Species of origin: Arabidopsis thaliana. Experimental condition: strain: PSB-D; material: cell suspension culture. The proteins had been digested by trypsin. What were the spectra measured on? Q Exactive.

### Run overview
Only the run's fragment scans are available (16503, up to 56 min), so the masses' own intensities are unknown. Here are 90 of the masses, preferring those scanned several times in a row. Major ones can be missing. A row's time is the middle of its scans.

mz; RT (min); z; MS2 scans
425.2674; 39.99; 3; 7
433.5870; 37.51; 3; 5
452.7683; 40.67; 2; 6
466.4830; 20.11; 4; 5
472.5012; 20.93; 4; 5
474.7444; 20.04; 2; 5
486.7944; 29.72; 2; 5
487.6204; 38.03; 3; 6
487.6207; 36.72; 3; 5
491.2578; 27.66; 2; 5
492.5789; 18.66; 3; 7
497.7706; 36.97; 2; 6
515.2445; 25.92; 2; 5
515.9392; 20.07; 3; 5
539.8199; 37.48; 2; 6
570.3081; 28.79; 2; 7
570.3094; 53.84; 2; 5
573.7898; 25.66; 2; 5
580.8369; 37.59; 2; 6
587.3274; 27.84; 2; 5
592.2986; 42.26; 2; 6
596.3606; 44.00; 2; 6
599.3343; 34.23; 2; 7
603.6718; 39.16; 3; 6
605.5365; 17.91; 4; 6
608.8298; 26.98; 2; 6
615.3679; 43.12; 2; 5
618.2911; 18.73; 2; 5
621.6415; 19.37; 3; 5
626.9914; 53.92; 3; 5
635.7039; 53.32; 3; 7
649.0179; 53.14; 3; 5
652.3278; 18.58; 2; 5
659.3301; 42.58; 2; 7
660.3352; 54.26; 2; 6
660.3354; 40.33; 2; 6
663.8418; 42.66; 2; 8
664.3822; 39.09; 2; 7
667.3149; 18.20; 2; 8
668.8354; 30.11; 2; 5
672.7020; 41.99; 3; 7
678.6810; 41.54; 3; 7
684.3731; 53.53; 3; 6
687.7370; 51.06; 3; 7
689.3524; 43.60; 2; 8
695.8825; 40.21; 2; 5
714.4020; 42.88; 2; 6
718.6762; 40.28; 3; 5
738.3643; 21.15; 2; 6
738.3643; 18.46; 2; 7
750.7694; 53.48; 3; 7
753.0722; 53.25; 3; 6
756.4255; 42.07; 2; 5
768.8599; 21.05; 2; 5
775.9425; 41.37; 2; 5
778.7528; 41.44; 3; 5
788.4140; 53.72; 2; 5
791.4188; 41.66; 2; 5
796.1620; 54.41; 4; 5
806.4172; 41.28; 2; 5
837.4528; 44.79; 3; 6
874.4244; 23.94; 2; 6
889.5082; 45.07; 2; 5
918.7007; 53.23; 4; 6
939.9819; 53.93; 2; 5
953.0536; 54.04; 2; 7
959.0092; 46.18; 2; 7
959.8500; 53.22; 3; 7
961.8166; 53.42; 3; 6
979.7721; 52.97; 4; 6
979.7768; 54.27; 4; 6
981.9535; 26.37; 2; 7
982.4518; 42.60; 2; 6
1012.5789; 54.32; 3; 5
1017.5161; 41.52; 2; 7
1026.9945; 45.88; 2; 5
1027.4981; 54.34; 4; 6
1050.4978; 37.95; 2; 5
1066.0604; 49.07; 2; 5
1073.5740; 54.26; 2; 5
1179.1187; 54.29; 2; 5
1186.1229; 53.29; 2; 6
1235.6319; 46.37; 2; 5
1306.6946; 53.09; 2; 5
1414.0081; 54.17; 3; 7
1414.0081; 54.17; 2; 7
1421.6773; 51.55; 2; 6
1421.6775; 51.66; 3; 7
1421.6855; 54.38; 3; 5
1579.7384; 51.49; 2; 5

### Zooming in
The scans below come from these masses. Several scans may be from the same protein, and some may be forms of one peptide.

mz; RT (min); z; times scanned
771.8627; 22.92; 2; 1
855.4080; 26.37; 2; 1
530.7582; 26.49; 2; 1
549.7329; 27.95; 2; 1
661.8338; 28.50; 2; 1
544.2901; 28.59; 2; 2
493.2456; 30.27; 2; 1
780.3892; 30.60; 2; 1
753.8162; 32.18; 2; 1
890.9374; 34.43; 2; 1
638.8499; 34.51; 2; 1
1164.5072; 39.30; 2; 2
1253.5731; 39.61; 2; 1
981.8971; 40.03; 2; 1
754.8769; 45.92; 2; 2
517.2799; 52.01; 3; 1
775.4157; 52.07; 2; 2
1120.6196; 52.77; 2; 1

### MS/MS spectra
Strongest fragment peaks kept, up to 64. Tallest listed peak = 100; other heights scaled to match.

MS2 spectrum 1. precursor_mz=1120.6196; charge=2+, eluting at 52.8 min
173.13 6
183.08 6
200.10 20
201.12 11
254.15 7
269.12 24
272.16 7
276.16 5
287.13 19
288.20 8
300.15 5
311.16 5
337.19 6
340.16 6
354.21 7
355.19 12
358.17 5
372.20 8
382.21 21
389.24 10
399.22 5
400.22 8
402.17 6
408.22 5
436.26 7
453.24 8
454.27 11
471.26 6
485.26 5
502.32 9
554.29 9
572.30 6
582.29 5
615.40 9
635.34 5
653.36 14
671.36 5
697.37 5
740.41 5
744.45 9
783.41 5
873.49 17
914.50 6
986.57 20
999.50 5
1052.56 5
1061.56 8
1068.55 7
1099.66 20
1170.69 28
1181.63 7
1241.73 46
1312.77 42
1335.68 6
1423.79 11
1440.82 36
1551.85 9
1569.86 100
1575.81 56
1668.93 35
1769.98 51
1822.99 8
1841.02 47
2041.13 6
Candidate: AQSIATVEQAAALIEELLLEK (0.99)
Peak annotations: 276.16 is y2, 389.24 is y3, 502.32 is y4, 615.40 is y5, 744.45 is y6, 873.49 is y7, 986.57 is y8, 1099.66 is y9, 1170.69 is y10, 1241.73 is y11, 1312.77 is y12, 1440.82 is y13, 1569.86 is y14, 1668.93 is y15, 1769.98 is y16, 1841.02 is y17, 2041.13 is y19, 200.10 is b2, 287.13 is b3, 400.22 is b4, 572.30 is b6, 671.36 is b7, 999.50 is b10, 1423.79 is y13-NH3, 1551.85 is y14-H2O, 1822.99 is y17-H2O, 183.08 is b2-NH3, 269.12 is b3-H2O, 382.21 is b4-H2O, 453.24 is b5-H2O, 554.29 is b6-H2O, 653.36 is b7-H2O, 173.13 is SI-CO internal, 201.12 is SI internal, 254.15 is SIA-H2O internal, 272.16 is SIA internal, 485.26 is LIEE internal

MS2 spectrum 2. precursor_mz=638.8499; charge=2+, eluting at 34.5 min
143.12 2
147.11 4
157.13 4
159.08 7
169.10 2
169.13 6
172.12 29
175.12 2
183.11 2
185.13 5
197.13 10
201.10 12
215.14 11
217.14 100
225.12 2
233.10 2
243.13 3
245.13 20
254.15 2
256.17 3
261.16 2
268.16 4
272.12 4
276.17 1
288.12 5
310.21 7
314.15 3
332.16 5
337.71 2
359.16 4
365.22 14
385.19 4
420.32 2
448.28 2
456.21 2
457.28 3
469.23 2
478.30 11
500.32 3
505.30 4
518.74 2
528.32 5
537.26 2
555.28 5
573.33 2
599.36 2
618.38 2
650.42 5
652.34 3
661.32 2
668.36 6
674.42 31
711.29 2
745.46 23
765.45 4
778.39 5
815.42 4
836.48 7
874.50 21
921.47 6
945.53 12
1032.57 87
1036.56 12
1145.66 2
Candidate: MISAEAPVIFAK (0.99)
Peak annotations: 147.11 is y1, 365.22 is y3, 478.30 is y4, 674.42 is y6, 337.71 is y6++, 745.46 is y7, 874.50 is y8, 945.53 is y9, 1032.57 is y10, 1145.66 is y11, 573.33 is y11++, 245.13 is b2, 332.16 is b3, 314.15 is b3-H2O, 385.19 is b4-H2O, 217.14 is a2, 169.10 is AP internal, 169.13 is PV-CO internal, 197.13 is PV internal, 261.16 is IF internal, 268.16 is APV internal, 272.12 is AEA internal, 288.12 is SAE internal, 310.21 is PVI internal, 359.16 is SAEA internal, 457.28 is PVIF internal, 528.32 is PVIFA internal
Further peaks fit a co-eluting peptide: EIAEAFLGTTVK, charge 2, m/z 639.85; its peaks: 243.13 is b2, 505.30 is y5, 618.38 is y6, 765.45 is y7, 836.48 is y8, 1036.56 is y10

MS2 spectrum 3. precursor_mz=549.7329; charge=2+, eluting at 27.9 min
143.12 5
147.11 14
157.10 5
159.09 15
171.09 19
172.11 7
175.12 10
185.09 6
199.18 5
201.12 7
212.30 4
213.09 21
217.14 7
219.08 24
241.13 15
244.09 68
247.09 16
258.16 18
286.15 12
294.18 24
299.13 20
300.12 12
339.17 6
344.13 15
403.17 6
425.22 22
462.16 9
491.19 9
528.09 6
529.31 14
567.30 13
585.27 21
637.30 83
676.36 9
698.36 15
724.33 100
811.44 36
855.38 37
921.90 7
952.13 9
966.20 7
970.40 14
Candidate: AGDMSPDMFK (0.99)
Peak annotations: 147.11 is y1, 294.18 is y2, 425.22 is y3, 637.30 is y5, 724.33 is y6, 855.38 is y7, 970.40 is y8, 244.09 is b3, 462.16 is b5, 157.10 is SP-CO internal, 185.09 is SP internal, 213.09 is PD internal, 219.08 is MS internal, 300.12 is SPD internal, 344.13 is PDM internal, 491.19 is PDMF internal

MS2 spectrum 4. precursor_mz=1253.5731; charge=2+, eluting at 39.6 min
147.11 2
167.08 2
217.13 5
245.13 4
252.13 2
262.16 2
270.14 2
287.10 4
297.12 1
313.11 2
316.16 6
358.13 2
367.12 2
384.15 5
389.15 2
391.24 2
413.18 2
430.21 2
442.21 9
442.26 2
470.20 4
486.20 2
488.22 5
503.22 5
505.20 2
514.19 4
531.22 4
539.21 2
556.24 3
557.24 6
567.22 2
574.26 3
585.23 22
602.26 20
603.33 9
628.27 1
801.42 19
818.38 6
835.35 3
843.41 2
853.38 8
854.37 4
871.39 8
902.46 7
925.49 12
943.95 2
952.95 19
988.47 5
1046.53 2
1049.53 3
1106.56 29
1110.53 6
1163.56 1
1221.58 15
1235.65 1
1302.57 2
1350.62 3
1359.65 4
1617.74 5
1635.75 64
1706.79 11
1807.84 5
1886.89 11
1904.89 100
Candidate: GDNPFAPTAPSTEN[Deamidated]GFTPTPDMLK (0.99)
Peak annotations: 147.11 is y1, 391.24 is y3, 801.42 is y7, 902.46 is y8, 1049.53 is y9, 1106.56 is y10, 1221.58 is y11, 1350.62 is y12, 1635.75 is y15, 818.38 is y15++, 1706.79 is y16, 1807.84 is y17, 1904.89 is y18, 952.95 is y18++, 988.47 is y19++, 1110.53 is y21++, 287.10 is b3, 384.15 is b4, 531.22 is b5, 602.26 is b6, 871.39 is b9, 1617.74 is y15-H2O, 1886.89 is y18-H2O, 943.95 is y18-H2O++, 367.12 is b4-NH3, 514.19 is b5-NH3, 585.23 is b6-NH3, 853.38 is b9-H2O, 854.37 is b9-NH3, 503.22 is a5, 574.26 is a6, 217.13 is PF-CO internal, 245.13 is PF internal, 252.13 is APT-H2O internal, 270.14 is APT internal, 316.16 is PFA internal, 430.21 is NPFA internal

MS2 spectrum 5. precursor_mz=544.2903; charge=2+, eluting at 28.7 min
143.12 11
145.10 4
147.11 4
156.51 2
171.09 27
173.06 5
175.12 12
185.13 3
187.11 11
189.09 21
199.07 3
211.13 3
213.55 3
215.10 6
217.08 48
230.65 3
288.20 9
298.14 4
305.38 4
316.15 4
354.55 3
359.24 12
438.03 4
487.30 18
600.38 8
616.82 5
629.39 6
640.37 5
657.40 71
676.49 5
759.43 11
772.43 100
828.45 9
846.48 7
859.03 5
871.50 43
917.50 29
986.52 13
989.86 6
Candidate: TDVDGLQALR (0.99)
Peak annotations: 175.12 is y1, 288.20 is y2, 359.24 is y3, 487.30 is y4, 600.38 is y5, 657.40 is y6, 772.43 is y7, 871.50 is y8, 986.52 is y9, 217.08 is b2, 316.15 is b3, 640.37 is y6-NH3, 199.07 is b2-H2O, 189.09 is a2, 173.06 is DG internal, 185.13 is AL internal, 187.11 is DV-CO internal, 215.10 is DV internal

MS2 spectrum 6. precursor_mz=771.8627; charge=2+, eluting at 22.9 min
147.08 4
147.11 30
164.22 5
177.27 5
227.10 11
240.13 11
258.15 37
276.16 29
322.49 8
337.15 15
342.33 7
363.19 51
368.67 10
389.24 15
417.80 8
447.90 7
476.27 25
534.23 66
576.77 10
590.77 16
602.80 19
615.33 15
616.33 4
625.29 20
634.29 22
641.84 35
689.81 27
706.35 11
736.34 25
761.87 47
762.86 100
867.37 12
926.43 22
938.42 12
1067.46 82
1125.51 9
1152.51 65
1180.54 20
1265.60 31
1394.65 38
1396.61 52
Candidate: HTRPEDMAEISEK (0.99)
Peak annotations: 147.11 is y1, 276.16 is y2, 363.19 is y3, 476.27 is y4, 736.34 is b6, 368.67 is b6++, 938.42 is b8, 1067.46 is b9, 534.23 is b9++, 1180.54 is b10, 634.29 is b11++, 1396.61 is b12, 258.15 is y2-H2O, 625.29 is b11-H2O++, 689.81 is b12-H2O++, 762.86 is parent-H2O++, 227.10 is PE internal
Further peaks fit a co-eluting peptide: EEPVRGEEPEIEK, charge 2, m/z 770.88; its peaks: 389.24 is y3, 615.33 is y5, 1152.51 is b10, 1265.60 is b11, 1394.65 is b12

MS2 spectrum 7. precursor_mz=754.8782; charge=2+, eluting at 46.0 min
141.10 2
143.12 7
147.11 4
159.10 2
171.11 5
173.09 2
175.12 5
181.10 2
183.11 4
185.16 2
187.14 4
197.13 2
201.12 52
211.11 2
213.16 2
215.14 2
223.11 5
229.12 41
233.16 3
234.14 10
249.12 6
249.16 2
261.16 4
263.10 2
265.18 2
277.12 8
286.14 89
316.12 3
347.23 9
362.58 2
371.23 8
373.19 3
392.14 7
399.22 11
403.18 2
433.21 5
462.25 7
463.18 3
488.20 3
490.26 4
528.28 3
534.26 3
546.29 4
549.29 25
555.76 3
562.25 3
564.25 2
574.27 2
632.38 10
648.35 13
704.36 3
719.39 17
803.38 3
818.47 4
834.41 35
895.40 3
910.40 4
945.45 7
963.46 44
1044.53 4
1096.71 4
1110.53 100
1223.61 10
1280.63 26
Candidate: DLGLFEDAVSDLSK (0.99)
Peak annotations: 147.11 is y1, 234.14 is y2, 347.23 is y3, 462.25 is y4, 549.29 is y5, 648.35 is y6, 719.39 is y7, 834.41 is y8, 963.46 is y9, 1110.53 is y10, 555.76 is y10++, 1223.61 is y11, 1280.63 is y12, 229.12 is b2, 286.14 is b3, 399.22 is b4, 546.29 is b5, 945.45 is y9-H2O, 211.11 is b2-H2O, 528.28 is b5-H2O, 201.12 is a2, 371.23 is a4, 143.12 is LG-CO internal, 171.11 is LG internal, 233.16 is LF-CO internal, 249.12 is FE-CO internal, 261.16 is LF internal, 277.12 is FE internal, 316.12 is EDA internal, 392.14 is FED internal, 403.18 is SDLS internal, 463.18 is FEDA internal

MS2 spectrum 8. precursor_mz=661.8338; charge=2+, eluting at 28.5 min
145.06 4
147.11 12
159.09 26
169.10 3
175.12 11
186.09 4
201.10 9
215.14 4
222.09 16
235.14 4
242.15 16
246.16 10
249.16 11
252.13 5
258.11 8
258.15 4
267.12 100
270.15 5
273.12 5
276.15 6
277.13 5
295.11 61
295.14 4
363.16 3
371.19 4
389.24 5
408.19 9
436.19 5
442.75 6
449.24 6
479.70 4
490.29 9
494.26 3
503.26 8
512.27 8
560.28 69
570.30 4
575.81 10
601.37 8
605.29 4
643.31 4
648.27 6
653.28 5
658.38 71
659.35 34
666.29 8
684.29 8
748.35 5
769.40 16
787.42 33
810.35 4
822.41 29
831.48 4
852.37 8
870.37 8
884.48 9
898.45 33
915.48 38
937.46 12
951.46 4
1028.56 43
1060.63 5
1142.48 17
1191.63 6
Candidate: MYIQEPATIEK (0.99)
Peak annotations: 147.11 is y1, 276.15 is y2, 389.24 is y3, 490.29 is y4, 658.38 is y6, 787.42 is y7, 915.48 is y8, 1028.56 is y9, 1191.63 is y10, 295.11 is b2, 408.19 is b3, 258.15 is y2-H2O, 769.40 is y7-H2O, 898.45 is y8-NH3, 449.24 is y8-H2O++, 648.27 is b5-NH3, 267.12 is a2, 169.10 is PA internal, 215.14 is TI internal, 242.15 is IQ internal, 252.13 is PAT-H2O internal, 258.11 is QE internal, 270.15 is PAT internal, 371.19 is IQE internal, 512.27 is PATIE internal

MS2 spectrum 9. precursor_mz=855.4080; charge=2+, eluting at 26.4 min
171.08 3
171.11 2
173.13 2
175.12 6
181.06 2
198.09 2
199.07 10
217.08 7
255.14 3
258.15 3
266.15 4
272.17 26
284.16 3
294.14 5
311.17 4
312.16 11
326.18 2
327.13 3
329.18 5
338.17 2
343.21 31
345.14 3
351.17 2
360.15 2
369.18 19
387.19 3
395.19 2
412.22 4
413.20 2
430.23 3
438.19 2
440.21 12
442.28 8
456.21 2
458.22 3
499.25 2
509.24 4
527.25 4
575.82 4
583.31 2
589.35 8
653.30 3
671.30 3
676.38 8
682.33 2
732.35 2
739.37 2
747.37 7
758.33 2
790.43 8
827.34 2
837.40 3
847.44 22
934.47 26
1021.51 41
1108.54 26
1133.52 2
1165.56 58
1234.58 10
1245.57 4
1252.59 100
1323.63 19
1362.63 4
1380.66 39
Candidate: ESLGASGSSSGNSFVAPR (0.99)
Peak annotations: 175.12 is y1, 272.17 is y2, 343.21 is y3, 442.28 is y4, 589.35 is y5, 676.38 is y6, 790.43 is y7, 847.44 is y8, 934.47 is y9, 1021.51 is y10, 1108.54 is y11, 1165.56 is y12, 1252.59 is y13, 1323.63 is y14, 1380.66 is y15, 747.37 is y16++, 217.08 is b2, 387.19 is b4, 458.22 is b5, 255.14 is y2-NH3, 1234.58 is y13-H2O, 1362.63 is y15-H2O, 199.07 is b2-H2O, 312.16 is b3-H2O, 369.18 is b4-H2O, 440.21 is b5-H2O, 527.25 is b6-H2O, 671.30 is b8-H2O, 758.33 is b9-H2O, 430.23 is a5, 171.11 is LG internal, 258.15 is SLG internal, 329.18 is SLGA internal

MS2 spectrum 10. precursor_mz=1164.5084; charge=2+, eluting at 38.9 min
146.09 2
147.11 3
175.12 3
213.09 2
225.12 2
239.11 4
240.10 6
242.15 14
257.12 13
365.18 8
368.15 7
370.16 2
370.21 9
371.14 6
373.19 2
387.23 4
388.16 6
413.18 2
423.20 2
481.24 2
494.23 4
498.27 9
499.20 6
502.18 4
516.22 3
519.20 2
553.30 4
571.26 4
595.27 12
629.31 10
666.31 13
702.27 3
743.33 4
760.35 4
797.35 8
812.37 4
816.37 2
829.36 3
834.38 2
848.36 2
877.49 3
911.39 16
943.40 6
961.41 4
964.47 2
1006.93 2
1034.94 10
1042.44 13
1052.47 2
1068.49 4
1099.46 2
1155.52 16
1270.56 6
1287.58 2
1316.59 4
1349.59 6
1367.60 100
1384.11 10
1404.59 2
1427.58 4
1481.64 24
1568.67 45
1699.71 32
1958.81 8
Candidate: IQQQMMSNPDLMNMATESMK (0.99)
Peak annotations: 147.11 is y1, 365.18 is y3, 494.23 is y4, 595.27 is y5, 666.31 is y6, 797.35 is y7, 911.39 is y8, 1042.44 is y9, 1155.52 is y10, 1367.60 is y12, 1481.64 is y13, 1568.67 is y14, 1699.71 is y15, 1958.81 is y17, 242.15 is b2, 370.21 is b3, 498.27 is b4, 629.31 is b5, 760.35 is b6, 961.41 is b8, 1349.59 is y12-H2O, 1034.94 is y18-H2O++, 1099.46 is y19-NH3++, 225.12 is b2-NH3, 481.24 is b4-NH3, 743.33 is b6-NH3, 829.36 is b7-H2O, 943.40 is b8-H2O, 213.09 is PD internal, 257.12 is QQ internal, 388.16 is QQM internal, 516.22 is QQQM internal

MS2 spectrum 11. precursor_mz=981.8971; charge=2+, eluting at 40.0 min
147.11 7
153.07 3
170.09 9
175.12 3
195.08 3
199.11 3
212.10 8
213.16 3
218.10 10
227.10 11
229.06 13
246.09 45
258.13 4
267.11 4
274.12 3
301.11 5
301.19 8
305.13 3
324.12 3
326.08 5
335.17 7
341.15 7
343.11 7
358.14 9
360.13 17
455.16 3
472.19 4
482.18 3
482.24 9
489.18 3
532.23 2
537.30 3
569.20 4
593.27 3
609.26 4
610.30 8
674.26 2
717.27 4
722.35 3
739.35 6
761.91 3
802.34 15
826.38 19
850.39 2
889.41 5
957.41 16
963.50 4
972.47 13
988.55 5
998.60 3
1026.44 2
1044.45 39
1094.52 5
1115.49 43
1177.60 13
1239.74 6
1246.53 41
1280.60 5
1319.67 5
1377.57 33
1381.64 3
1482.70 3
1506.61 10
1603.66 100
Candidate: NMNPEMMASMSEQFGMK (0.99)
Peak annotations: 147.11 is y1, 335.17 is y3, 482.24 is y4, 610.30 is y5, 739.35 is y6, 826.38 is y7, 957.41 is y8, 1044.45 is y9, 1115.49 is y10, 1246.53 is y11, 1377.57 is y12, 1506.61 is y13, 1603.66 is y14, 802.34 is y14++, 246.09 is b2, 360.13 is b3, 717.27 is b6, 593.27 is y5-NH3, 1026.44 is y9-H2O, 229.06 is b2-NH3, 343.11 is b3-NH3, 569.20 is b5-NH3, 218.10 is a2, 199.11 is PE-CO internal, 212.10 is NP internal, 227.10 is PE internal, 341.15 is NPE internal, 358.14 is PEM internal, 472.19 is MNPE internal

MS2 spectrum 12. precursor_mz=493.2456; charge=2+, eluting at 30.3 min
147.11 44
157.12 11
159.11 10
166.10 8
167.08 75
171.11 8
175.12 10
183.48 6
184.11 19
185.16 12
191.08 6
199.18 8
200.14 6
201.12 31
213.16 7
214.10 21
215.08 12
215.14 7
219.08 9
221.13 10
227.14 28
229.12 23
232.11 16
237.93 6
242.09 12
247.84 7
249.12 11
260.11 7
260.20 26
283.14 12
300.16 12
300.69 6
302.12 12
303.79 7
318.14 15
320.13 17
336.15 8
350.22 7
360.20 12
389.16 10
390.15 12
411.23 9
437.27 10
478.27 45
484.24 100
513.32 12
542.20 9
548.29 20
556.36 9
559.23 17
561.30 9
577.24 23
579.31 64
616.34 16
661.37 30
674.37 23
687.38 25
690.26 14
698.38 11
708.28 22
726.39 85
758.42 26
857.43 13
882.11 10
Candidate: QMFTSMIK (0.99)
Peak annotations: 147.11 is y1, 260.20 is y2, 478.27 is y4, 579.31 is y5, 726.39 is y6, 857.43 is y7, 260.11 is b2, 561.30 is y5-H2O, 242.09 is b2-H2O, 389.16 is b3-H2O, 390.15 is b3-NH3, 577.24 is b5-H2O, 708.28 is b6-H2O, 232.11 is a2, 484.24 is parent-H2O++, 191.08 is SM-CO internal, 219.08 is SM internal, 221.13 is FT-CO internal, 249.12 is FT internal, 302.12 is TSM-H2O internal, 318.14 is FTS-H2O internal, 320.13 is TSM internal, 336.15 is FTS internal

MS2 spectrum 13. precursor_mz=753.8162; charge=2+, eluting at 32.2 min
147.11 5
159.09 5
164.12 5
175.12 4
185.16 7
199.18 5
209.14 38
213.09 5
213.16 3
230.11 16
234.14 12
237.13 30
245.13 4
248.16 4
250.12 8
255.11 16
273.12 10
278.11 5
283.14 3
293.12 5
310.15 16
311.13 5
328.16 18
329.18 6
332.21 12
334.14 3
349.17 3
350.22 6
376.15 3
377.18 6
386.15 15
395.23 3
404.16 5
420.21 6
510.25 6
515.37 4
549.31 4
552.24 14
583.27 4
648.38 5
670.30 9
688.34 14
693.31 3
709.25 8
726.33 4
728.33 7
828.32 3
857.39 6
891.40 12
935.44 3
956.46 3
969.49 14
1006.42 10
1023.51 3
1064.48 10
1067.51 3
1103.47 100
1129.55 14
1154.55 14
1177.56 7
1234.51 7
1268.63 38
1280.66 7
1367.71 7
Candidate: GGGTMPDYSMDFTK (0.99)
Peak annotations: 147.11 is y1, 248.16 is y2, 395.23 is y3, 510.25 is y4, 728.33 is y6, 891.40 is y7, 1006.42 is y8, 1103.47 is y9, 552.24 is y9++, 1234.51 is y10, 273.12 is b4, 404.16 is b5, 255.11 is b4-H2O, 386.15 is b5-H2O, 245.13 is a4, 376.15 is PDY internal, 709.25 is PDYSMD internal
Further peaks fit a co-eluting peptide: HVLAQVWSYADSK, charge 2, m/z 752.38; its peaks: 234.14 is y2, 237.13 is b2, 349.17 is y3, 350.22 is b3, 420.21 is y4, 549.31 is b5, 583.27 is y5, 648.38 is b6, 670.30 is y6, 1154.55 is y10

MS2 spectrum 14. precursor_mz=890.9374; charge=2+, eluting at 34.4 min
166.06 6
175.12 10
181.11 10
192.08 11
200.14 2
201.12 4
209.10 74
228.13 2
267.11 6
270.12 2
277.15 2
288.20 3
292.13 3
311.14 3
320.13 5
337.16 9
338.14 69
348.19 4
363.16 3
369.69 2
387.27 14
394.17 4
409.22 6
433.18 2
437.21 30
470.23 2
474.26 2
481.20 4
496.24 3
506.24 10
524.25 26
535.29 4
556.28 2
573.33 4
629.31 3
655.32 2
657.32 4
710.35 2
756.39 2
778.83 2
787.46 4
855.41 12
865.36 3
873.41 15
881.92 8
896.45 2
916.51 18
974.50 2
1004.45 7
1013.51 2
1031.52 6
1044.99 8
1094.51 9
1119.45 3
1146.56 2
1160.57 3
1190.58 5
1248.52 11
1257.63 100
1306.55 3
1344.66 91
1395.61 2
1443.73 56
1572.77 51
Candidate: AHEVSPEDETIADVLR (0.99)
Peak annotations: 175.12 is y1, 288.20 is y2, 387.27 is y3, 573.33 is y5, 787.46 is y7, 916.51 is y8, 1031.52 is y9, 1160.57 is y10, 1257.63 is y11, 629.31 is y11++, 1344.66 is y12, 1443.73 is y13, 1572.77 is y14, 855.41 is y15++, 209.10 is b2, 338.14 is b3, 437.21 is b4, 524.25 is b5, 865.36 is b8, 433.18 is b8++, 1013.51 is y9-H2O, 320.13 is b3-H2O, 506.24 is b5-H2O, 181.11 is a2, 409.22 is a4, 881.92 is parent-H2O++, 267.11 is HE internal

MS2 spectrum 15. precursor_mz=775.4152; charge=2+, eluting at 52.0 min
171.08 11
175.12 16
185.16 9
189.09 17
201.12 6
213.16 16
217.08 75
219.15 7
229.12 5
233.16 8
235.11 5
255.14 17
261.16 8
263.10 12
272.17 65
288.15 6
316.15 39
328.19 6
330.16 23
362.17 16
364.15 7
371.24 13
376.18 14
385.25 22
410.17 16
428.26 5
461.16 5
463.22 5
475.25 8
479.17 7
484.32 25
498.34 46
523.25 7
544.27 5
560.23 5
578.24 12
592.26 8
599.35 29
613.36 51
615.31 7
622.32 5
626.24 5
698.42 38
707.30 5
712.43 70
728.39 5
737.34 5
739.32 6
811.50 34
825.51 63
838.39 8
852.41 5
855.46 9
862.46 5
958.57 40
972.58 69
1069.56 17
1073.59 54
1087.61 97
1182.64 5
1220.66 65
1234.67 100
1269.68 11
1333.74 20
Candidate: TDVFDFLVDIIPR (0.98)
Peak annotations: 175.12 is y1, 272.17 is y2, 385.25 is y3, 498.34 is y4, 613.36 is y5, 712.43 is y6, 825.51 is y7, 972.58 is y8, 1087.61 is y9, 1234.67 is y10, 1333.74 is y11, 217.08 is b2, 316.15 is b3, 463.22 is b4, 578.24 is b5, 838.39 is b7, 255.14 is y2-NH3, 560.23 is b5-H2O, 707.30 is b6-H2O, 189.09 is a2, 288.15 is a3, 185.16 is LV-CO internal, 201.12 is DI-CO internal, 213.16 is LV internal, 229.12 is DI internal, 233.16 is FL-CO internal, 235.11 is FD-CO internal, 261.16 is FL internal, 263.10 is FD internal, 328.19 is LVD internal, 362.17 is DVF internal, 376.18 is DFL internal, 410.17 is FDF internal, 475.25 is DFLV internal, 523.25 is FDFL internal

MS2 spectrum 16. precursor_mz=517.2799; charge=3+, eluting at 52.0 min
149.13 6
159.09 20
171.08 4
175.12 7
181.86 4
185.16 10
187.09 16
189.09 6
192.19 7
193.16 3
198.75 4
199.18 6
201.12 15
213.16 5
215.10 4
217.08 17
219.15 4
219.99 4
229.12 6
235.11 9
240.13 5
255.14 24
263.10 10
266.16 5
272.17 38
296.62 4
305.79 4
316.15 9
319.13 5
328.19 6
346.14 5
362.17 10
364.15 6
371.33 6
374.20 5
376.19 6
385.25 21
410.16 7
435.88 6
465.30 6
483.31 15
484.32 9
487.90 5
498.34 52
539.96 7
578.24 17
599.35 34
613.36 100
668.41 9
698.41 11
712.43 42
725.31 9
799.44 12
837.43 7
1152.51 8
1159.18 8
Same neutral mass as scan 15, in a different charge state and at about the same time. The peaks in common include scan 15's b3, b5, y1, y2, y3, y4, y5 and y6.
Candidate: TDVFDFLVDIIPR (0.99)
Peak annotations: 175.12 is y1, 272.17 is y2, 385.25 is y3, 498.34 is y4, 613.36 is y5, 712.43 is y6, 217.08 is b2, 316.15 is b3, 578.24 is b5, 725.31 is b6, 255.14 is y2-NH3, 189.09 is a2, 185.16 is LV-CO internal, 201.12 is DI-CO internal, 213.16 is LV internal, 215.10 is DV internal, 229.12 is DI internal, 235.11 is FD-CO internal, 263.10 is FD internal, 328.19 is LVD internal, 362.17 is DVF internal, 376.19 is DFL internal

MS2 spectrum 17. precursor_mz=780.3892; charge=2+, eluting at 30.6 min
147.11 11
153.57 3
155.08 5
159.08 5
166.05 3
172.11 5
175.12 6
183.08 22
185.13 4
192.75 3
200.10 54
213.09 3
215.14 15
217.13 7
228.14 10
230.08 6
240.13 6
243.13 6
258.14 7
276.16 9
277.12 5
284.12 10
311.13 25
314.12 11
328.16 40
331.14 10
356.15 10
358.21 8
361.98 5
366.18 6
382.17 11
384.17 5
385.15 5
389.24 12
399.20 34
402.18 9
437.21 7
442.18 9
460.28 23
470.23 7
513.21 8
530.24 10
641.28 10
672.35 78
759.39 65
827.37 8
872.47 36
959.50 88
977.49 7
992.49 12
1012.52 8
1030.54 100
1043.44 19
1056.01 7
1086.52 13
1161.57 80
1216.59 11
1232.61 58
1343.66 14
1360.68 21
Candidate: AQQAMASLSPDALEK (0.99)
Peak annotations: 147.11 is y1, 276.16 is y2, 389.24 is y3, 460.28 is y4, 672.35 is y6, 759.39 is y7, 872.47 is y8, 959.50 is y9, 1030.54 is y10, 1161.57 is y11, 1232.61 is y12, 1360.68 is y13, 200.10 is b2, 328.16 is b3, 399.20 is b4, 530.24 is b5, 258.14 is y2-H2O, 1012.52 is y10-H2O, 1343.66 is y13-NH3, 183.08 is b2-NH3, 311.13 is b3-NH3, 382.17 is b4-NH3, 513.21 is b5-NH3, 172.11 is a2, 159.08 is AS internal, 185.13 is AL internal, 213.09 is PD internal, 215.14 is LE-CO internal, 243.13 is LE internal, 284.12 is PDA internal, 331.14 is QAM internal, 402.18 is QAMA internal

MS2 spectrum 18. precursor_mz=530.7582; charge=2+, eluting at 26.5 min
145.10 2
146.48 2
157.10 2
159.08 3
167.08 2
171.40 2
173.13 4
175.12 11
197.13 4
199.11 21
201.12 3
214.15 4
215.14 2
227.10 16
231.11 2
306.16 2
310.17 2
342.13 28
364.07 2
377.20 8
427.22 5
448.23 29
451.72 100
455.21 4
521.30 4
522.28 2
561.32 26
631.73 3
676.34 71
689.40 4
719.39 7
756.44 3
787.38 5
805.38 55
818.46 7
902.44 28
Candidate: ASPEDIAAMR (0.99)
Peak annotations: 175.12 is y1, 306.16 is y2, 377.20 is y3, 448.23 is y4, 561.32 is y5, 676.34 is y6, 805.38 is y7, 902.44 is y8, 451.72 is y8++, 159.08 is b2, 787.38 is y7-H2O, 199.11 is PE-CO internal, 227.10 is PE internal, 342.13 is PED internal, 455.21 is PEDI internal

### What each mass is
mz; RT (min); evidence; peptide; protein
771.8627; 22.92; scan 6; HTRPEDMAEISEK; OEP61
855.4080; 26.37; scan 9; ESLGASGSSSGNSFVAPR; OEP61
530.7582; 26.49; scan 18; ASPEDIAAMR; OEP61
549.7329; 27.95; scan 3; AGDMSPDMFK; OEP61
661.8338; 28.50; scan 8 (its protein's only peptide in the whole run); MYIQEPATIEK; Copia-like retroelement pol polyprotein (Q9STR3) (rests on one peptide)
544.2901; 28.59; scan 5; TDVDGLQALR; OEP61
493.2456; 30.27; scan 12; QMFTSMIK; OEP61
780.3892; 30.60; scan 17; AQQAMASLSPDALEK; OEP61
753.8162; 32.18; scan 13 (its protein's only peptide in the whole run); GGGTMPDYSMDFTK; RIN4 pathogenic type III effector avirulence factor Avr cleavage site domain-containing protein (A0A178U8D0) (rests on one peptide)
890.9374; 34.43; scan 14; AHEVSPEDETIADVLR; OEP61
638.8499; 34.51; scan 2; MISAEAPVIFAK; NFYC2
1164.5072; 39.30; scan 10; IQQQMMSNPDLMNMATESMK; OEP61
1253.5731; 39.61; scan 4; GDNPFAPTAPSTEN[Deamidated]GFTPTPDMLK; OEP61
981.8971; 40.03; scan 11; NMNPEMMASMSEQFGMK; OEP61
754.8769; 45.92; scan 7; DLGLFEDAVSDLSK; OEP61
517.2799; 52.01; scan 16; TDVFDFLVDIIPR; NFYC2
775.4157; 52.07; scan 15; TDVFDFLVDIIPR; NFYC2
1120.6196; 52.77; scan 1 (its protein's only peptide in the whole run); AQSIATVEQAAALIEELLLEK; ACP3 (rests on one peptide)

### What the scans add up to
- Scans 2, 15 and 16: 2 peptides of Nuclear transcription factor Y subunit C-2 (NFYC2, Q8LCG7). These scans cover residues 94-105 and 142-154 of its 199 residues.
- Scans 3, 4, 5, 6, 7, 9, 10, 11, 12, 14, 17 and 18: 12 peptides of Outer envelope protein 61 (OEP61, B7ZWR6). These scans cover residues 29-48, 64-76, 80-89, 192-221, 271-280, 309-318, 344-367, 411-428, 458-482 and 491-505 of its 554 residues.